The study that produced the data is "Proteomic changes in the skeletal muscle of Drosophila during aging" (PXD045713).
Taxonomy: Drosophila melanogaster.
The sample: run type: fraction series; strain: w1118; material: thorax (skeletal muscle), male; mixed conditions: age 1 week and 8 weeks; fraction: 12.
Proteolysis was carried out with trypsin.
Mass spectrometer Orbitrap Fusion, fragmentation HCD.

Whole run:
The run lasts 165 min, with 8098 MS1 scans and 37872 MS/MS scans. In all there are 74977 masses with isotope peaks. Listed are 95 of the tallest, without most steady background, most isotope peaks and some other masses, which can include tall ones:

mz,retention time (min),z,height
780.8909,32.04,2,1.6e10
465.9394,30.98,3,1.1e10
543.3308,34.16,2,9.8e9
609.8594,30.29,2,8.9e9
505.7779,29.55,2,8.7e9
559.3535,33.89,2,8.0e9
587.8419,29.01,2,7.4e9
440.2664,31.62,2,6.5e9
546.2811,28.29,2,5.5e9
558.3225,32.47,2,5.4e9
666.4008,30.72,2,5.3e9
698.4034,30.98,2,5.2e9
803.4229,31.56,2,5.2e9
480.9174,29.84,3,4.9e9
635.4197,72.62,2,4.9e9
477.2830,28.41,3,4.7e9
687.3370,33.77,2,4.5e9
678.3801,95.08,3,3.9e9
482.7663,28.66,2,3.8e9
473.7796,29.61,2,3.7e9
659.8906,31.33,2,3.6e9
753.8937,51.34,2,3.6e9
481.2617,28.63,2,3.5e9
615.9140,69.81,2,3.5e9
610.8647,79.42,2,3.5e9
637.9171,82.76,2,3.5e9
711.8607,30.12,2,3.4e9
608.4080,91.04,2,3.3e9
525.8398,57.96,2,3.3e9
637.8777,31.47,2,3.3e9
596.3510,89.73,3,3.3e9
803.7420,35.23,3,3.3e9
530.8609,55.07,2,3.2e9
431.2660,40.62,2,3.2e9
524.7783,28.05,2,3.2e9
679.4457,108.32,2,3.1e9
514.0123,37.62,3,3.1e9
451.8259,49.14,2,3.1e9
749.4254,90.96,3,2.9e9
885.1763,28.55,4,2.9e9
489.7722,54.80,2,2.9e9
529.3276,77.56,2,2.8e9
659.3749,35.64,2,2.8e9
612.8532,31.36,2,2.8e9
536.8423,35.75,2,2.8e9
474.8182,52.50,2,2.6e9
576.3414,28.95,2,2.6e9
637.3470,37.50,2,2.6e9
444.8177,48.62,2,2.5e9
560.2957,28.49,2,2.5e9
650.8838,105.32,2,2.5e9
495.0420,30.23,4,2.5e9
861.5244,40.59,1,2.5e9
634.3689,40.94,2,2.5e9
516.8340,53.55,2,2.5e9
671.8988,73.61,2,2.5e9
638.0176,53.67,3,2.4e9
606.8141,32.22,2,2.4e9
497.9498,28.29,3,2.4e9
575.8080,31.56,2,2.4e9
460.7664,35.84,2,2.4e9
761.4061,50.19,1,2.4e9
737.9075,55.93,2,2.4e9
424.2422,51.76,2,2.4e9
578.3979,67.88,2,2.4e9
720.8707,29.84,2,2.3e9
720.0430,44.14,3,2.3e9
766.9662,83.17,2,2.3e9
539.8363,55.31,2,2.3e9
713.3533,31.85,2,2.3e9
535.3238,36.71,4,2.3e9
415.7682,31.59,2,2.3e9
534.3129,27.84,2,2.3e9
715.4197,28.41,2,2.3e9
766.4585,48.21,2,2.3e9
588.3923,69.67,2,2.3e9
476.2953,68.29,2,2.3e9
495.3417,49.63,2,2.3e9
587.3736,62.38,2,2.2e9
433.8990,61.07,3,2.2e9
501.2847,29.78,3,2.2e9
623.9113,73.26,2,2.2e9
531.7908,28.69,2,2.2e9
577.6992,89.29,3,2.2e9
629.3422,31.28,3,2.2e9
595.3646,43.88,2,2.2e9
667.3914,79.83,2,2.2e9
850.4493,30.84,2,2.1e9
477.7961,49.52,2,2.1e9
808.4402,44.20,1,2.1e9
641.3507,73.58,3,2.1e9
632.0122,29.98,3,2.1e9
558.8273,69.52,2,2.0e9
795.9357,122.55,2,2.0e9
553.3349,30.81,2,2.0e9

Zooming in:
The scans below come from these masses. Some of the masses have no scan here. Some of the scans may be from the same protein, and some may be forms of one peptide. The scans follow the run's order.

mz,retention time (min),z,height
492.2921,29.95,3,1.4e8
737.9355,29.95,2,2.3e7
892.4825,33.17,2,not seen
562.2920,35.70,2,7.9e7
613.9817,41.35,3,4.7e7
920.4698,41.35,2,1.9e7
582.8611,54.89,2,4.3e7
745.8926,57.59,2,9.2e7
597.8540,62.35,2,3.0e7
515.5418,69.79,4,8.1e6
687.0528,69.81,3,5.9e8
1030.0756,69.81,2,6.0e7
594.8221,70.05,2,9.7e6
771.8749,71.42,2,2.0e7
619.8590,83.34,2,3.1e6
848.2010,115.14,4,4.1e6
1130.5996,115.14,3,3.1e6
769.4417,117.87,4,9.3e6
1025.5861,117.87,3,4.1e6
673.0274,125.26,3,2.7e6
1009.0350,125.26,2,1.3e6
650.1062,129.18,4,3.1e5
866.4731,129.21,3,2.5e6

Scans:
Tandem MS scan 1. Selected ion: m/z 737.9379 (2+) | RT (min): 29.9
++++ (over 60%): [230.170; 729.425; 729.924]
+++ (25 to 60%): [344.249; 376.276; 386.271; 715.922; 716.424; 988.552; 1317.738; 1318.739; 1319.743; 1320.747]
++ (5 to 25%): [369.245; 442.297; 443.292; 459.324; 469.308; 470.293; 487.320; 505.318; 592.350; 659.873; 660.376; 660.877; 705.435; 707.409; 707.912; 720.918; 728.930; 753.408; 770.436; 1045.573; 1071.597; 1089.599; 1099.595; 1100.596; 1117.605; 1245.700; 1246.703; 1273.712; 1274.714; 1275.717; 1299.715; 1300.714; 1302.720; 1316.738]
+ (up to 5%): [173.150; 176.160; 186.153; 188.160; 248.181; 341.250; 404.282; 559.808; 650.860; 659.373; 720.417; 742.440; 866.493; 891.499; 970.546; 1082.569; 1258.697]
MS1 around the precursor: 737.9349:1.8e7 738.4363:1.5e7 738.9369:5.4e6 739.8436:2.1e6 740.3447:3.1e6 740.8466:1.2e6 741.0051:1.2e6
Sequence: (tmt)-RTPGELSEK(tmt)
Assignment confidence: 99%
Not ruled out: none found
Source protein: Transporter (CG1732, Q6NND1)
Explained peaks:
230.170 intact tag
376.276 y1
386.271 b1
459.324 a2
469.308 b2-H2O
470.293 b2-NH3
487.320 b2
505.318 y2
592.350 y3
705.435 y4
728.930 precursor-H2O++
729.425 precursor-NH3++
729.924 precursor-NH3++ 13C
742.440 a5
753.408 b5-NH3
770.436 b5
866.493 b6-NH3
891.499 y6
970.546 b7
988.552 y7
1071.597 y8-H2O
1082.569 b8-NH3
1089.599 y8
1099.595 b8
1100.596 b8 13C

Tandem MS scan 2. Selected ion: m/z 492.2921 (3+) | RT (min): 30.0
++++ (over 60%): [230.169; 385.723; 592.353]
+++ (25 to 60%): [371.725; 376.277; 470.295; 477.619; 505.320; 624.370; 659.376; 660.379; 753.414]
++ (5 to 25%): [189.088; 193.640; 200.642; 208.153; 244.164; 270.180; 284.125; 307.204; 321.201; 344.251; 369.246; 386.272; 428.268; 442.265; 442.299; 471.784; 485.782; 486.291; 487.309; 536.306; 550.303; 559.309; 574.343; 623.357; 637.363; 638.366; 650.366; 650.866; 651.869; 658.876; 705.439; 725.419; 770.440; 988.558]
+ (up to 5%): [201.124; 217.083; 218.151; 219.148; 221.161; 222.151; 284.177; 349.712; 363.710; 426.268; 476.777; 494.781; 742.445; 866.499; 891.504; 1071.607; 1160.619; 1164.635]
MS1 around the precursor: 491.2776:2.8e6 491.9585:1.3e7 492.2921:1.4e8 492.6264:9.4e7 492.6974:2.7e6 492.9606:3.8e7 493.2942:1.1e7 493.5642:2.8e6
Same neutral mass as scan 1, at another charge and at about the same time. The peaks in common include scan 1's b1, b5, y1, y2, y3, y4, y6 and y7.
Sequence: (tmt)-RTPGELSEK(tmt)
Assignment confidence: 99%
Not ruled out: none found
Source protein: Transporter (CG1732, Q6NND1)
Explained peaks:
189.088 int. SE-CO
193.640 b1++
201.124 int. LS
217.083 int. SE
244.164 b2++
284.125 int. PGE
284.177 b3-NH3++
321.201 b4++
376.277 y1
385.723 b5++
386.272 b1
442.265 b6++
470.295 b2-NH3
476.777 b7-H2O++
485.782 b7++
486.291 precursor-H2O+++
487.309 y2-H2O
494.781 y7++
505.320 y2
550.303 b8++
574.343 y3-H2O
592.353 y3
624.370 b4-NH3
705.439 y4
742.445 a5
753.414 b5-NH3
770.440 b5
866.499 b6-NH3
891.504 y6
988.558 y7

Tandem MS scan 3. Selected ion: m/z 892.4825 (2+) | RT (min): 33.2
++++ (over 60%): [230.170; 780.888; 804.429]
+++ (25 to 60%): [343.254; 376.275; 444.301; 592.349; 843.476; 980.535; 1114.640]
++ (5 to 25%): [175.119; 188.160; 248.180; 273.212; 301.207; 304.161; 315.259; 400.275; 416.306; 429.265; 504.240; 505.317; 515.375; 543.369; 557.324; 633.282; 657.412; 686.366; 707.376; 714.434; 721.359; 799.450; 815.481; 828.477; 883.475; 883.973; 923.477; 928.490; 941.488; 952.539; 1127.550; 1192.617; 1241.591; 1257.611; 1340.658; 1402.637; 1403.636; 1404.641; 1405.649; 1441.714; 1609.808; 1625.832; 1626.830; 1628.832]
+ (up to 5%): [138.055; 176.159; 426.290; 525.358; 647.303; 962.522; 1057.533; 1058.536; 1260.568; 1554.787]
Sequence: (tmt)-LTVNGEHPDSEK(tmt)
Assignment confidence: 99%
Not ruled out: none found
Source protein: lysozyme (CG6421-RA, B3DN95)
Explained peaks:
230.170 intact tag
315.259 a1
343.254 b1
376.275 y1
416.306 a2
426.290 b2-H2O
444.301 b2
505.317 y2
515.375 a3
525.358 b3-H2O
543.369 b3
592.349 y3
657.412 b4
707.376 y4
714.434 b5
721.359 y11++
804.429 y5
815.481 a6
843.476 b6
883.475 precursor-H2O++
883.973 precursor-NH3++
923.477 y6-H2O
941.488 y6
952.539 a7
962.522 b7-H2O
980.535 b7
1127.550 y8
1192.617 b9
1241.591 y9
1340.658 y10
1441.714 y11

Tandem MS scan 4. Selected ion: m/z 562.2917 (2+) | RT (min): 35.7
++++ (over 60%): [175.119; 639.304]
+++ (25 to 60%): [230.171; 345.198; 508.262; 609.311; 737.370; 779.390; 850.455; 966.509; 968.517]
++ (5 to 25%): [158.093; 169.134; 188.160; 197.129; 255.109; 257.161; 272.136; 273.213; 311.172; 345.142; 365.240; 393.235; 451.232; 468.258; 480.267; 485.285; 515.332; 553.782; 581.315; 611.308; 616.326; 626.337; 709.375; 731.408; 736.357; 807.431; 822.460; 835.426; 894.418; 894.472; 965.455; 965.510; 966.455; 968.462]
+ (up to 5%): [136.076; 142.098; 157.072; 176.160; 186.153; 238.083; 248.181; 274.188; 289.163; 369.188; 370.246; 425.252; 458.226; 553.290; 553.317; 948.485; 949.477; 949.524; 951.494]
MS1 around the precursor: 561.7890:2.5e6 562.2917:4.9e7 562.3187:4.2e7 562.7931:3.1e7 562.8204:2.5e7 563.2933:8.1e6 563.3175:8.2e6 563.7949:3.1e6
Sequence: (tmt)-DYMPVNR
Assignment confidence: 99%
Not ruled out: none found
Source protein: Dynein heavy chain, cytoplasmic (Dhc64C, P37276)
Explained peaks:
136.076 imm Y
158.093 y1-NH3
169.134 int. PV-CO
175.119 y1
197.129 int. PV
230.171 intact tag
272.136 y2-NH3
289.163 y2
311.172 int. PVN
345.198 b1
468.258 y4-NH3
480.267 a2
485.285 y4
508.262 b2
553.290 precursor-H2O++
553.782 precursor-NH3++
611.308 a3
616.326 y5
639.304 b3
736.357 b4
779.390 y6
807.431 a5
835.426 b5
949.477 b6
Looks chimeric with: (tmt)-YSEQLVR/2 at m/z 562.32, with y2 274.188, y4 515.332, b3 609.311, y6 731.408, b4 737.370, b5 850.455, b6 949.524

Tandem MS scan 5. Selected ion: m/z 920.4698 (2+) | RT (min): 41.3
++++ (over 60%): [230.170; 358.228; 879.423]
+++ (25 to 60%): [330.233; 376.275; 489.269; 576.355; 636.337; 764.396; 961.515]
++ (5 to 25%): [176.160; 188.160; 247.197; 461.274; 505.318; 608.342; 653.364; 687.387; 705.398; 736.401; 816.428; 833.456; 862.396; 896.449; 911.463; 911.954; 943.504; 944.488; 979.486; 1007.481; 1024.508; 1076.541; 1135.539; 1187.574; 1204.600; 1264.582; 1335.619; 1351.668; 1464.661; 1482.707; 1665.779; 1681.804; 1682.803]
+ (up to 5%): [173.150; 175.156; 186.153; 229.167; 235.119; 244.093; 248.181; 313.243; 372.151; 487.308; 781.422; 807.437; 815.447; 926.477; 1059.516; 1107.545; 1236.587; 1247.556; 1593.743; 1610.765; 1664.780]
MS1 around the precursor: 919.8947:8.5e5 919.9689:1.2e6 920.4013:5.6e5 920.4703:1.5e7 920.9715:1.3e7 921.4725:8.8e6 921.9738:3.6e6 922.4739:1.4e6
Sequence: (tmt)-QMFQDQQEAEK(tmt)
Assignment confidence: 99%
Not ruled out: none found
Source protein: Dynein heavy chain, cytoplasmic (Dhc64C, P37276)
Explained peaks:
230.170 intact tag
244.093 int. QD
330.233 a1
358.228 b1
372.151 int. QDQ
376.275 y1
461.274 a2
487.308 y2-H2O
489.269 b2
505.318 y2
576.355 y3
608.342 a3
636.337 b3
687.387 y4-H2O
705.398 y4
736.401 a4
764.396 b4
815.447 y5-H2O
816.428 y5-NH3
833.456 y5
862.396 b5-NH3
879.423 b5
911.463 precursor-H2O++
911.954 precursor-NH3++
943.504 y6-H2O
944.488 y6-NH3
961.515 y6
979.486 a6
1007.481 b6
1059.516 y7-NH3
1076.541 y7
1107.545 a7
1135.539 b7
1187.574 y8-NH3
1204.600 y8
1236.587 a8
1247.556 b8-NH3
1264.582 b8
1335.619 b9
1351.668 y9
1464.661 b10
1482.707 y10

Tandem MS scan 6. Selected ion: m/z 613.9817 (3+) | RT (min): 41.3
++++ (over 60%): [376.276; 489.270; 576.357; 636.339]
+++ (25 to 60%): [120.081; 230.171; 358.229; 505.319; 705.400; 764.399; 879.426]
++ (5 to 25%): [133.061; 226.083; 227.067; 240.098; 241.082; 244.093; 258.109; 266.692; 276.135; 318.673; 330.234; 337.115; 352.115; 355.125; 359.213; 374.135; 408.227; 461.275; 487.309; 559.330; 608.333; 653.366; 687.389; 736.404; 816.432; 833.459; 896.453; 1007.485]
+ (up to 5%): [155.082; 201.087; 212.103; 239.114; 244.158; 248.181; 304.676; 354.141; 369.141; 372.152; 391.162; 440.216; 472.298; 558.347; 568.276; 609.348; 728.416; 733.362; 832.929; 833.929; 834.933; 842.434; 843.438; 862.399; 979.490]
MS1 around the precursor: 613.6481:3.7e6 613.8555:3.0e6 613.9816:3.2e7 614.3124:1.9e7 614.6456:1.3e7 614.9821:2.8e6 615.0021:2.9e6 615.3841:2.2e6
Same neutral mass as scan 5, at another charge and at about the same time. Recurring here: that scan's b4, b5, b6, y1, y2, y3, y4 and y5.
Sequence: (tmt)-QMFQDQQEAEK(tmt)
Assignment confidence: 99%
Not ruled out: none found
Source protein: Dynein heavy chain, cytoplasmic (Dhc64C, P37276)
Explained peaks:
120.081 imm F
201.087 int. EA
230.171 intact tag
240.098 int. QE-H2O
244.093 int. QD
244.158 y2-H2O++
258.109 int. QE
276.135 int. FQ
330.234 a1
358.229 b1
372.152 int. QDQ
376.276 y1
391.162 int. FQD
408.227 y5-H2O++
461.275 a2
487.309 y2-H2O
489.270 b2
505.319 y2
558.347 y3-H2O
559.330 y3-NH3
576.357 y3
636.339 b3
687.389 y4-H2O
705.400 y4
736.404 a4
764.399 b4
816.432 y5-NH3
833.459 y5
862.399 b5-NH3
879.426 b5
979.490 a6
1007.485 b6

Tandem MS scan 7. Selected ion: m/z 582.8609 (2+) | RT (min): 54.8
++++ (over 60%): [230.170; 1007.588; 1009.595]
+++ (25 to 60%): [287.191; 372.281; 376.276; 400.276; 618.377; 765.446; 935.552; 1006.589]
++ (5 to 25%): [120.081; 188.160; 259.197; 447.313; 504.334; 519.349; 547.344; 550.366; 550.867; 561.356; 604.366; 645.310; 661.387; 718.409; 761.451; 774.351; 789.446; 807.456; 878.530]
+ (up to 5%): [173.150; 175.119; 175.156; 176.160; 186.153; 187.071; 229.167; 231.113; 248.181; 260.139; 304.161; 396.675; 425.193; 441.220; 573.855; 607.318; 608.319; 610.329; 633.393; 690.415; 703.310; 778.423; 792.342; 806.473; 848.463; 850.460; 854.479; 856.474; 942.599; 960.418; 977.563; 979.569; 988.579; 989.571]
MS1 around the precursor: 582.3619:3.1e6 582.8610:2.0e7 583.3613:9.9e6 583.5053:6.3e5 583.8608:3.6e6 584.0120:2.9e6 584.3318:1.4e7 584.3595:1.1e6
Sequence: (tmt)-GLFGGGAK(tmt)
Assignment confidence: 99%
Not ruled out: none found
Source protein: Tomosyn, isoform C (Tomosyn, Q9VYK6)
Explained peaks:
120.081 imm F
230.170 intact tag
259.197 a1
287.191 b1
372.281 a2
376.276 y1
400.276 b2
447.313 y2
504.334 y3
519.349 a3
547.344 b3
561.356 y4
573.855 precursor-H2O++
604.366 b4
618.377 y5
633.393 a5
661.387 b5
690.415 a6
718.409 b6
761.451 a7
765.446 y6
789.446 b7
878.530 y7

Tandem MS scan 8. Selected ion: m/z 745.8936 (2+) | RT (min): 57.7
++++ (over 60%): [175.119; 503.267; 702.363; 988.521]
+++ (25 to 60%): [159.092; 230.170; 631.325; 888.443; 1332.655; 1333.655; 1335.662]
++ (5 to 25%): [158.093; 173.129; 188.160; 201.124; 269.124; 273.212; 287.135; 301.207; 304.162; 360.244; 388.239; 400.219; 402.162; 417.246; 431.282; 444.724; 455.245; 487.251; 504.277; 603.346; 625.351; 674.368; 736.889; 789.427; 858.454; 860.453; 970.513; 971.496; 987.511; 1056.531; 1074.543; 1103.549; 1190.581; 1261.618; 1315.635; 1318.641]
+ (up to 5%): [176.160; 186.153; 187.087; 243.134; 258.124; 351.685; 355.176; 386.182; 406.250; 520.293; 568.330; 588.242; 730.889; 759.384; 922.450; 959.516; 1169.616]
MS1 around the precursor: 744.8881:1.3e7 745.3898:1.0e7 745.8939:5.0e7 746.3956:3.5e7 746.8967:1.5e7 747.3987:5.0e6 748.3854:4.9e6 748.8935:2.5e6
Sequence: (tmt)-ASDQAWVSLER
Assignment confidence: 99%
Not ruled out: none found
Source protein: Dynein heavy chain, cytoplasmic (Dhc64C, P37276)
Explained peaks:
158.093 y1-NH3
159.092 imm W
173.129 int. SL-CO
175.119 y1
201.124 int. SL
230.170 intact tag
243.134 int. LE
258.124 int. AW
273.212 a1
287.135 y2-NH3
301.207 b1
304.162 y2
360.244 a2
386.182 int. QAW
388.239 b2
400.219 y3-NH3
402.162 int. SDQA
417.246 y3
487.251 y4-NH3
503.267 b3
504.277 y4
603.346 y5
631.325 b4
674.368 a5
702.363 b5
736.889 precursor-H2O++
789.427 y6
888.443 b6
959.516 a7
970.513 y8-H2O
971.496 y8-NH3
987.511 b7
988.521 y8
1056.531 b8-H2O
1074.543 b8
1103.549 y9
1169.616 b9-H2O
1190.581 y10

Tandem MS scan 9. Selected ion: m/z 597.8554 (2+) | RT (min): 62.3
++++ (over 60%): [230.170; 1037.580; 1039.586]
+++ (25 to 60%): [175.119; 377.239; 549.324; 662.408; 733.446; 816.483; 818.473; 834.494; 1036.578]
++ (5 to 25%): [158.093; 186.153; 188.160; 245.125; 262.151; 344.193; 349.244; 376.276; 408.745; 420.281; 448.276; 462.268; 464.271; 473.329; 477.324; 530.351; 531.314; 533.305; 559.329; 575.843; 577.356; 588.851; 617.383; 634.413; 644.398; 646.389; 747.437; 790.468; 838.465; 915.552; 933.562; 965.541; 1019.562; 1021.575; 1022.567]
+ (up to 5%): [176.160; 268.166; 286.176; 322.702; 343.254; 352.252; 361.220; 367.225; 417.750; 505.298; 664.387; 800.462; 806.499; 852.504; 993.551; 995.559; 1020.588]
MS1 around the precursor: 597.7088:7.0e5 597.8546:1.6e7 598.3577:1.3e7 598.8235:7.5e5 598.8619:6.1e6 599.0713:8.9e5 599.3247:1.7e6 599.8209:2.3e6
Sequence: (tmt)-FATLATVSR
Assignment confidence: 99%
Not ruled out: none found
Source protein: Dynein heavy chain, cytoplasmic (Dhc64C, P37276)
Explained peaks:
158.093 y1-NH3
175.119 y1
230.170 intact tag
245.125 y2-NH3
262.151 y2
268.166 int. ATL-H2O
286.176 int. ATL
344.193 y3-NH3
349.244 a1
361.220 y3
377.239 b1
420.281 a2
448.276 b2
462.268 y4
531.314 b3-H2O
533.305 y5
549.324 b3
588.851 precursor-H2O++
634.413 a4
644.398 b4-H2O
646.389 y6
662.408 b4
733.446 b5
747.437 y7
800.462 y8-H2O
806.499 a6
816.483 b6-H2O
818.473 y8
834.494 b6
915.552 b7-H2O
933.562 b7
1020.588 b8

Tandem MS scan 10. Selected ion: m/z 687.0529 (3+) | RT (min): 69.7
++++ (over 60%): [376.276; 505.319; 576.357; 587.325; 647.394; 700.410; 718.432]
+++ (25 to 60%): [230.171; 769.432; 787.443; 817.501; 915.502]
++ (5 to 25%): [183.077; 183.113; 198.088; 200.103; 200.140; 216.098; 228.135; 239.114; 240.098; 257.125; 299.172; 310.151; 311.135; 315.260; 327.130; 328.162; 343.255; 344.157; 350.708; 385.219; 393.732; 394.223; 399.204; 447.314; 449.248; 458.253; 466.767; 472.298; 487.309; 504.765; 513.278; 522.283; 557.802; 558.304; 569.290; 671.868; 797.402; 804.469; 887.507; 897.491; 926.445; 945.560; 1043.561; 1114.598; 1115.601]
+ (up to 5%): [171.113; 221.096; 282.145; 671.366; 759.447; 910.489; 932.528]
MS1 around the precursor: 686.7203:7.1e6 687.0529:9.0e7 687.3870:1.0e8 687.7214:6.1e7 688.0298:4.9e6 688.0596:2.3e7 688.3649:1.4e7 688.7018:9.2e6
Sequence: (tmt)-IEDLSQQAQVAAAEK(tmt)
Assignment confidence: 99%
Not ruled out: none found
Source protein: Nascent polypeptide-associated complex subunit alpha (Nacalpha, Q94518)
Explained peaks:
171.113 int. VA
198.088 int. SQ-H2O
200.103 int. QA
200.140 int. QV-CO
216.098 int. SQ
228.135 int. QV
230.171 intact tag
257.125 int. QQ
299.172 int. AQV
315.260 a1
328.162 int. QQA
343.255 b1
344.157 int. SQQ
376.276 y1
472.298 b2
487.309 y2-H2O
505.319 y2
576.357 y3
587.325 b3
647.394 y4
671.366 y11-H2O++
671.868 y11-NH3++
700.410 b4
718.432 y5
759.447 a5
769.432 b5-H2O
787.443 b5
817.501 y6
887.507 a6
897.491 b6-H2O
915.502 b6
945.560 y7
1043.561 b7
1114.598 b8
1115.601 b8 13C

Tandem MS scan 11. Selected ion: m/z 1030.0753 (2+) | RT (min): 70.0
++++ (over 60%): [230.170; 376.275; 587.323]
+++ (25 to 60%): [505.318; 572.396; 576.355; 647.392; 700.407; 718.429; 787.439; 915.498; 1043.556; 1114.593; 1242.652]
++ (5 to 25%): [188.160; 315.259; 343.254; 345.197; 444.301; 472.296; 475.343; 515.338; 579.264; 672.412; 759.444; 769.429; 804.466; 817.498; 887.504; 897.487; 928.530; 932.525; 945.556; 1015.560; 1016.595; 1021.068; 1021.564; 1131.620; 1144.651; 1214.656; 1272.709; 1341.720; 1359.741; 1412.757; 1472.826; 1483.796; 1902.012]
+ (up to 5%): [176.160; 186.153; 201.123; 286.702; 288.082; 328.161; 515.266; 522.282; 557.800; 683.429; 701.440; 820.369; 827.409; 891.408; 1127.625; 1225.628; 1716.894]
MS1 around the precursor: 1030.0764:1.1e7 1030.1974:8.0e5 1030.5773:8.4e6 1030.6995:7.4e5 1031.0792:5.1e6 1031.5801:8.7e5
Same neutral mass as scan 10, at another charge and at about the same time. The peaks in common include that scan's b8, y1, y2, y3, y4, y5, y6 and y7.
Sequence: (tmt)-IEDLSQQAQVAAAEK(tmt)
Assignment confidence: 99%
Not ruled out: none found
Source protein: Nascent polypeptide-associated complex subunit alpha (Nacalpha, Q94518)
Explained peaks:
201.123 int. LS
230.170 intact tag
315.259 a1
328.161 int. QQA
343.254 b1
376.275 y1
444.301 a2
472.296 b2
505.318 y2
576.355 y3
587.323 b3
647.392 y4
672.412 a4
700.407 b4
718.429 y5
759.444 a5
769.429 b5-H2O
787.439 b5
817.498 y6
887.504 a6
897.487 b6-H2O
915.498 b6
928.530 y7-NH3
945.556 y7
1015.560 a7
1016.595 y8
1021.068 precursor-H2O++
1021.564 precursor-NH3++
1043.556 b7
1114.593 b8
1127.625 y9-NH3
1144.651 y9
1214.656 a9
1225.628 b9-NH3
1242.652 b9
1272.709 y10
1341.720 b10
1359.741 y11
1412.757 b11
1472.826 y12
1483.796 b12
1716.894 y14

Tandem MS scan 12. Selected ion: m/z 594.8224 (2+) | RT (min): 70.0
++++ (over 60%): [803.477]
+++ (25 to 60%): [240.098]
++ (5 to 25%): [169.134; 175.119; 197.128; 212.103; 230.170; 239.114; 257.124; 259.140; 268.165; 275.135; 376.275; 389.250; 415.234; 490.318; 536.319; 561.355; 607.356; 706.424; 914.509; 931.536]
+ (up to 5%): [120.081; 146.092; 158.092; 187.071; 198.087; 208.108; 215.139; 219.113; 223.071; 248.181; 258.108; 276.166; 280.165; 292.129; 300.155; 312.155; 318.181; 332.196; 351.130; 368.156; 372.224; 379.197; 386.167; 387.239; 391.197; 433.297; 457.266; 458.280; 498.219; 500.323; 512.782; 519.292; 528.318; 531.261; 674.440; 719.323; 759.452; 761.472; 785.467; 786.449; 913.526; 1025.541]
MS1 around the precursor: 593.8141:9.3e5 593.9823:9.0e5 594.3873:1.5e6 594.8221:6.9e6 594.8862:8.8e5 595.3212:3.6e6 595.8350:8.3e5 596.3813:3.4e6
Sequence: (ac)-SQQPVAFLTR
Assignment confidence: 99%
Not ruled out: none found
Source protein: 6-pyruvoyl tetrahydrobiopterin synthase (pr, P48611)
Explained peaks:
120.081 imm F
158.092 y1-NH3
169.134 int. PV-CO
175.119 y1
197.128 int. PV
215.139 int. LT
219.113 int. AF
240.098 b2-H2O
257.124 int. QQ
258.108 b2
259.140 y2-NH3
268.165 int. PVA
276.166 y2
318.181 int. VAF
332.196 int. AFL
368.156 b3-H2O
372.224 y3-NH3
386.167 b3
389.250 y3
415.234 int. PVAF
457.266 y8-H2O++
519.292 y4-NH3
528.318 int. PVAFL
536.319 y4
607.356 y5
706.424 y6
785.467 y7-H2O
786.449 y7-NH3
803.477 y7
913.526 y8-H2O
914.509 y8-NH3
931.536 y8

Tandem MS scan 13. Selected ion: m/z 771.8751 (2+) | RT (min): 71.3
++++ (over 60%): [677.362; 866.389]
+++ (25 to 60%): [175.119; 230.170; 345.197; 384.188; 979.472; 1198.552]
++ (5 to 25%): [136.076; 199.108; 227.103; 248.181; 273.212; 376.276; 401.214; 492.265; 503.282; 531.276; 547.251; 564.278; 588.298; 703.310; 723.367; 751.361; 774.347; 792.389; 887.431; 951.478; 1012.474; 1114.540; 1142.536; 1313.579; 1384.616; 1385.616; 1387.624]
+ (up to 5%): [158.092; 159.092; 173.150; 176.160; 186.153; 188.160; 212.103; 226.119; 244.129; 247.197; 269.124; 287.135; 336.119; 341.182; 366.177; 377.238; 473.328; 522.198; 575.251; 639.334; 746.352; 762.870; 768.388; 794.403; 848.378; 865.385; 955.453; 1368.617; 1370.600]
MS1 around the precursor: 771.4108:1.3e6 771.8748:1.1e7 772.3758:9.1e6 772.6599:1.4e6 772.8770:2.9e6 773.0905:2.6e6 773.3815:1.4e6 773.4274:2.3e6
Sequence: (tmt)-DWGYDLYPER
Assignment confidence: 99%
Not ruled out: none found
Source protein: Mitochondrial inner membrane protease ATP23 (Dmel\CG5131, Q9VJD0)
Explained peaks:
136.076 imm Y
158.092 y1-NH3
159.092 imm W
175.119 y1
199.108 int. PE-CO
227.103 int. PE
230.170 intact tag
287.135 y2-NH3
336.119 int. GYD
345.197 b1
384.188 y3-NH3
401.214 y3
503.282 a2
522.198 int. WGYD
531.276 b2
547.251 y4-NH3
564.278 y4
588.298 b3
677.362 y5
723.367 a4
751.361 b4
762.870 precursor-H2O++
792.389 y6
848.378 b5-H2O
866.389 b5
951.478 a6
955.453 y7
979.472 b6
1012.474 y8
1114.540 a7
1142.536 b7
1198.552 y9

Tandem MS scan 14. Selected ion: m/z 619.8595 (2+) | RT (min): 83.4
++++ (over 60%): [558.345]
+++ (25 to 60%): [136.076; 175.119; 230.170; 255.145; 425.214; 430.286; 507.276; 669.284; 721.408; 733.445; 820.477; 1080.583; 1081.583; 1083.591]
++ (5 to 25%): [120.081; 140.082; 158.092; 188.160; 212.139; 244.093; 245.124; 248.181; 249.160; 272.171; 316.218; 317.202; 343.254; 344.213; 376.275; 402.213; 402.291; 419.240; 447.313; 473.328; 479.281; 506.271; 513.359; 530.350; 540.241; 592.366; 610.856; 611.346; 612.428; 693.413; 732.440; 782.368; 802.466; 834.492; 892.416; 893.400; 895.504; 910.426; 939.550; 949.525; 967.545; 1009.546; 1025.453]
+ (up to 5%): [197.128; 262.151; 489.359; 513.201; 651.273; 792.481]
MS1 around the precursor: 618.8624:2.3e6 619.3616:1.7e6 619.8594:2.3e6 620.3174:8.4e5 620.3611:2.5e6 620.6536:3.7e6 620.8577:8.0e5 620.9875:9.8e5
Sequence: (tmt)-NYLLSFPR
Assignment confidence: 99%
Not ruled out: none found
Source protein: Blue cheese (bchs, Q9VML2)
Explained peaks:
120.081 imm F
136.076 imm Y
158.092 y1-NH3
175.119 y1
230.170 intact tag
245.124 y4-NH3++
255.145 y2-NH3
272.171 y2
316.218 a1
344.213 b1
402.213 y3-NH3
419.240 y3
479.281 a2
506.271 y4
507.276 b2
592.366 a3
610.856 precursor-H2O++
611.346 precursor-NH3++
732.440 y6
733.445 b4
792.481 a5
802.466 b5-H2O
820.477 b5
895.504 y7
939.550 a6
967.545 b6

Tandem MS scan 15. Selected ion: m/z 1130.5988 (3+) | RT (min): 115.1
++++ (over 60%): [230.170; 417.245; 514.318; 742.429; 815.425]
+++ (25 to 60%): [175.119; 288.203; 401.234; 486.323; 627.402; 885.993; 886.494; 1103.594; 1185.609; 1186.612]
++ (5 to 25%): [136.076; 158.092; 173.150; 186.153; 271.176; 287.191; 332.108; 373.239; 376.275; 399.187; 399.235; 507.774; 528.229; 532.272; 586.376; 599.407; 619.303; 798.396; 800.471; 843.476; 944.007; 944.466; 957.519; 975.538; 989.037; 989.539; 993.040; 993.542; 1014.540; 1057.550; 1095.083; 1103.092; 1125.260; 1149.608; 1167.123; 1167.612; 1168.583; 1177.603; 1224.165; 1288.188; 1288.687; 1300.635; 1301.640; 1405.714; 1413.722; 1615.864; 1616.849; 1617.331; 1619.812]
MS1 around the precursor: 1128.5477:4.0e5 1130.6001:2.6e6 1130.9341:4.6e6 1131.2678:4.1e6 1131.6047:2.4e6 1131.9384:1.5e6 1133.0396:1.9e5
Sequence: (tmt)-GNLLDTNGYLDVDK(tmt)IDQIEPVSDELR
Assignment confidence: 99%
Not ruled out: none found
Source protein: General odorant-binding protein 57c (Obp57c, Q9V931)
Explained peaks:
136.076 imm Y
158.092 y1-NH3
175.119 y1
230.170 intact tag
271.176 y2-NH3
287.191 b1
288.203 y2
332.108 int. SDE
373.239 a2
399.187 int. PVSD
399.235 y3-H2O
401.234 b2
417.245 y3
486.323 a3
514.318 b3
528.229 int. PVSDE
532.272 y4
586.376 int. DK(tmt)I
599.407 a4
619.303 y5
627.402 b4
742.429 b5
798.396 y7-NH3
815.425 y7
843.476 b6
885.993 y13++
886.494 y13++ 13C
944.466 y8
957.519 b7
989.037 b14++
989.539 b14++ 13C
993.040 y15++
993.542 y15++ 13C
1014.540 b8
1057.550 y9
1103.092 b16++
1103.594 b16++ 13C
1149.608 a9
1167.123 b17++
1168.583 y10-NH3
1177.603 b9
1185.609 y10
1186.612 y10 13C
1288.188 b19++
1288.687 b19++ 13C
1300.635 y11
1301.640 y11 13C
1405.714 b11
1413.722 y12
1619.812 b13

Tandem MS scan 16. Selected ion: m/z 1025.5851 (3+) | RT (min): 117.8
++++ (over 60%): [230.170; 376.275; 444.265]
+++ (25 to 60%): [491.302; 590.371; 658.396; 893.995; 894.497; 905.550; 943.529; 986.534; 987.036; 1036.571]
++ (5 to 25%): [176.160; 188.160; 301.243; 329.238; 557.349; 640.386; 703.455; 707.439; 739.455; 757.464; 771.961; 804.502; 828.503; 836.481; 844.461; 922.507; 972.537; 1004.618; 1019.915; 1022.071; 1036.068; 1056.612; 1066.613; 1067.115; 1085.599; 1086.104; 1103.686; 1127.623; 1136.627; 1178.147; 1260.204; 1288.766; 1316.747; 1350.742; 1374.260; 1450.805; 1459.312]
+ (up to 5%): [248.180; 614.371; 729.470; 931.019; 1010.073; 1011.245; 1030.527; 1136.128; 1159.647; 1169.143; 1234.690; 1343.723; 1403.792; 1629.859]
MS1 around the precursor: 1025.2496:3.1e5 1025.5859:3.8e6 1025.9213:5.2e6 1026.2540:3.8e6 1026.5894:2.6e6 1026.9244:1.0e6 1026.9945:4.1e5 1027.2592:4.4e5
Sequence: (tmt)-VDLTVADIK(tmt)EEDGQVVTTIVDK(tmt)
Assignment confidence: 99%
Not ruled out: none found
Source protein: RH26533p (Dmel\CG31769, Q8SZK5)
Explained peaks:
230.170 intact tag
301.243 a1
329.238 b1
376.275 y1
444.265 b2
491.302 y2
557.349 b3
590.371 y3
640.386 b4-H2O
658.396 b4
703.455 y4
707.439 b9++
729.470 a5
739.455 b5-H2O
757.464 b5
771.961 b10++
804.502 y5
828.503 b6
836.481 b11++
893.995 b12++
894.497 b12++ 13C
905.550 y6
922.507 b13++
943.529 b7
986.534 b14++
987.036 b14++ 13C
1004.618 y7
1010.073 y14++
1019.915 precursor-NH3+++
1036.068 b15++
1036.571 b15++ 13C
1056.612 b8
1066.613 y15++
1067.115 y15++ 13C
1085.599 b16++
1086.104 b16++ 13C
1103.686 y8
1127.623 b17-NH3++
1136.128 b17++
1136.627 b17++ 13C
1159.647 y17++
1178.147 b18-NH3++
1288.766 y10
1403.792 y11

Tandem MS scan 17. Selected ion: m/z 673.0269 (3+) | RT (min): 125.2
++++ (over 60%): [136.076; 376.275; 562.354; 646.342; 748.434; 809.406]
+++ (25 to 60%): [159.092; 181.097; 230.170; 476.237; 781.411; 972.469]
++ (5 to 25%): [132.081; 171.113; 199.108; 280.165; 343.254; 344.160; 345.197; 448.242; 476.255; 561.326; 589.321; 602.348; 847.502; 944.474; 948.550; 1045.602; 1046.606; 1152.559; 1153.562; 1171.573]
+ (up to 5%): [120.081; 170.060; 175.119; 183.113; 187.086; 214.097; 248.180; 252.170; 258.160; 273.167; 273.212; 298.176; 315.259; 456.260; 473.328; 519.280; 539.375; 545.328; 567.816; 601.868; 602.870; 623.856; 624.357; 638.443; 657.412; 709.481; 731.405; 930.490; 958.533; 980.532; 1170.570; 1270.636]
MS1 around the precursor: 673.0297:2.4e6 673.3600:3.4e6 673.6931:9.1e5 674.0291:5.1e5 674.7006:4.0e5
Sequence: (tmt)-DMIGYYPTVWWK(tmt)
Assignment confidence: 99%
Not ruled out: none found
Source protein: Transporter (CG1732, Q6NND1)
Explained peaks:
136.076 imm Y
159.092 imm W
171.113 int. IG
181.097 int. PT-H2O
199.108 int. PT
230.170 intact tag
273.167 y2-NH3++
280.165 int. PTV-H2O
298.176 int. PTV
345.197 b1
376.275 y1
448.242 a2
476.237 b2
545.328 y2-NH3
561.326 a3
562.354 y2
589.321 b3
646.342 b4
731.405 y3-NH3
748.434 y3
781.411 a5
809.406 b5
847.502 y4
944.474 a6
948.550 y5
972.469 b6
1045.602 y6
1046.606 y6 13C
1152.559 b8-H2O
1153.562 b8-H2O 13C
1170.570 b8
1171.573 b8 13C

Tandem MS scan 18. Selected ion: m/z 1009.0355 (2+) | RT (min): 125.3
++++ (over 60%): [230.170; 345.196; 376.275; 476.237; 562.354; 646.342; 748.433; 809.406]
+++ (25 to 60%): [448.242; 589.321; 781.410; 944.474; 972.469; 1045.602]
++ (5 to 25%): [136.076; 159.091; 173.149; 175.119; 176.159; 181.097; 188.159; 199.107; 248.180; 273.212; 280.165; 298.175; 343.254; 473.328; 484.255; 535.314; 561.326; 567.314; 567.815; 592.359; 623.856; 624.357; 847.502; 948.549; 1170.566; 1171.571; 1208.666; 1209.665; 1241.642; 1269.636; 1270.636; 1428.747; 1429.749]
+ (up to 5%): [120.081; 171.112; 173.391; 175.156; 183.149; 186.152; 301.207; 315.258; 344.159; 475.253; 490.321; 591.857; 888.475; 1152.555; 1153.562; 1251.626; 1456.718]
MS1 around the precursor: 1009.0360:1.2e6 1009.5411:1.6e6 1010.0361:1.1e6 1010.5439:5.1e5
The same neutral mass as scan 17, at another charge and at about the same time. The peaks in common include scan 17's b6, b8, y1, y2, y3, y4, y5 and y6.
Sequence: (tmt)-DMIGYYPTVWWK(tmt)
Assignment confidence: 99%
Not ruled out: none found
Source protein: Transporter (CG1732, Q6NND1)
Explained peaks:
136.076 imm Y
159.091 imm W
171.112 int. IG
181.097 int. PT-H2O
199.107 int. PT
230.170 intact tag
280.165 int. PTV-H2O
298.175 int. PTV
345.196 b1
376.275 y1
448.242 a2
476.237 b2
484.255 int. PTVW
561.326 a3
562.354 y2
589.321 b3
646.342 b4
748.433 y3
781.410 a5
809.406 b5
847.502 y4
944.474 a6
948.549 y5
972.469 b6
1045.602 y6
1152.555 b8-H2O
1153.562 b8-H2O 13C
1170.566 b8
1171.571 b8 13C
1208.666 y7
1209.665 y7 13C
1241.642 a9
1251.626 b9-H2O
1269.636 b9
1270.636 b9 13C
1428.747 y9
1429.749 y9 13C

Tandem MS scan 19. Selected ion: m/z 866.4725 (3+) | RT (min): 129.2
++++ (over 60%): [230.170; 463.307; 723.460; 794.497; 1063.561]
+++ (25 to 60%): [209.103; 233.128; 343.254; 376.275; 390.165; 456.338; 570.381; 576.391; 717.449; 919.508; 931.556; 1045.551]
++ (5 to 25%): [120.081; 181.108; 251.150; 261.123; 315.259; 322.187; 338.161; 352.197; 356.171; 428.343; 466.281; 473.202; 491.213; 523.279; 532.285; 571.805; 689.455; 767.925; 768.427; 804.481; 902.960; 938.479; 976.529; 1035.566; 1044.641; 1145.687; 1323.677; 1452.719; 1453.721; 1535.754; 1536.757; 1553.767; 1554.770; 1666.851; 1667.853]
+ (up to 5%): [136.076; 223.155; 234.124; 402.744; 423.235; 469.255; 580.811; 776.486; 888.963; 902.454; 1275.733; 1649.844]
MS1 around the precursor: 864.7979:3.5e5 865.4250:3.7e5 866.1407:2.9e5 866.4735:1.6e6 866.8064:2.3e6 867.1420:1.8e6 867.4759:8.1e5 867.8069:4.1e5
Sequence: (tmt)-LINFSDGSPYETLHAFISK(tmt)
Assignment confidence: 99%
Not ruled out: none found
Source protein: Dynein heavy chain, cytoplasmic (Dhc64C, P37276)
Explained peaks:
120.081 imm F
136.076 imm Y
181.108 int. HA-CO
209.103 int. HA
223.155 y2-H2O++
230.170 intact tag
233.128 int. PY-CO
251.150 int. LH
261.123 int. PY
315.259 a1
322.187 int. LHA
343.254 b1
352.197 int. TLH
356.171 int. HAF
376.275 y1
390.165 int. PYE
423.235 int. TLHA
428.343 a2
456.338 b2
463.307 y2
466.281 y6++
469.255 int. LHAF
491.213 int. PYET
570.381 b3
576.391 y3
689.455 a4
717.449 b4
723.460 y4
767.925 y11++
768.427 y11++ 13C
776.486 y5-H2O
794.497 y5
804.481 b5
902.454 b14++
919.508 b6
931.556 y6
976.529 b7
1035.566 a8
1044.641 y7
1045.551 b8-H2O
1063.561 b8
1145.687 y8
1323.677 b10
1452.719 b11
1453.721 b11 13C
1535.754 b12-H2O
1536.757 b12-H2O 13C
1553.767 b12
1554.770 b12 13C
1666.851 b13
1667.853 b13 13C

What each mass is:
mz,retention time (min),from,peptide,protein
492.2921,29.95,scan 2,(tmt)-RTPGELSEK(tmt),Transporter (Q6NND1)
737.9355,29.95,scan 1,(tmt)-RTPGELSEK(tmt),Transporter (Q6NND1)
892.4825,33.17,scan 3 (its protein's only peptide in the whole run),(tmt)-LTVNGEHPDSEK(tmt),lysozyme (B3DN95) (rests on one peptide)
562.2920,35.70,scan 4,(tmt)-DYMPVNR,Dhc64C
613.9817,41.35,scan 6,(tmt)-QMFQDQQEAEK(tmt),Dhc64C
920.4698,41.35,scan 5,(tmt)-QMFQDQQEAEK(tmt),Dhc64C
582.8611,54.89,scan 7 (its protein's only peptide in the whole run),(tmt)-GLFGGGAK(tmt),Tomosyn (rests on one peptide)
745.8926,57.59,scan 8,(tmt)-ASDQAWVSLER,Dhc64C
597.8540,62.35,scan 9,(tmt)-FATLATVSR,Dhc64C
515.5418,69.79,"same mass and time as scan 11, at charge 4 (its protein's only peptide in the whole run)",(tmt)-IEDLSQQAQVAAAEK(tmt),Nacalpha (rests on one peptide)
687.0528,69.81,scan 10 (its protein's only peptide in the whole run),(tmt)-IEDLSQQAQVAAAEK(tmt),Nacalpha (rests on one peptide)
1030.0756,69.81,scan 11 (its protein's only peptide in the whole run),(tmt)-IEDLSQQAQVAAAEK(tmt),Nacalpha (rests on one peptide)
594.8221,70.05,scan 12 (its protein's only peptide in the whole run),(ac)-SQQPVAFLTR,pr (rests on one peptide)
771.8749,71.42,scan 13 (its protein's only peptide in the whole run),(tmt)-DWGYDLYPER,Mitochondrial inner membrane protease ATP23 (Q9VJD0) (rests on one peptide)
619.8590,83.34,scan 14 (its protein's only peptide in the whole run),(tmt)-NYLLSFPR,bchs (rests on one peptide)
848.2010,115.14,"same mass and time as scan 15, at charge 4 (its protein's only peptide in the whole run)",(tmt)-GNLLDTNGYLDVDK(tmt)IDQIEPVSDELR,Obp57c (rests on one peptide)
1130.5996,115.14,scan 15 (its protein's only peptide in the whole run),(tmt)-GNLLDTNGYLDVDK(tmt)IDQIEPVSDELR,Obp57c (rests on one peptide)
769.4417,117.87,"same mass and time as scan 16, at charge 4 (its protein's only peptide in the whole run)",(tmt)-VDLTVADIK(tmt)EEDGQVVTTIVDK(tmt),RH26533p (Q8SZK5) (rests on one peptide)
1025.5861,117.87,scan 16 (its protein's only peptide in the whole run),(tmt)-VDLTVADIK(tmt)EEDGQVVTTIVDK(tmt),RH26533p (Q8SZK5) (rests on one peptide)
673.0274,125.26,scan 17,(tmt)-DMIGYYPTVWWK(tmt),Transporter (Q6NND1)
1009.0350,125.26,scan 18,(tmt)-DMIGYYPTVWWK(tmt),Transporter (Q6NND1)
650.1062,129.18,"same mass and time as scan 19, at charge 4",(tmt)-LINFSDGSPYETLHAFISK(tmt),Dhc64C
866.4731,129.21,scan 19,(tmt)-LINFSDGSPYETLHAFISK(tmt),Dhc64C

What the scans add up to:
- Scans 1, 2, 17 and 18: 2 peptides of Transporter (CG1732, Q6NND1). These scans cover residues 524-535 and 596-604 of its 636 residues.
- Scans 4, 5, 6, 8, 9 and 19: 5 peptides of Dynein heavy chain, cytoplasmic (Dhc64C, P37276). These scans cover residues 137-155, 2336-2344, 2680-2690, 2865-2871 and 3227-3237 of its 4639 residues.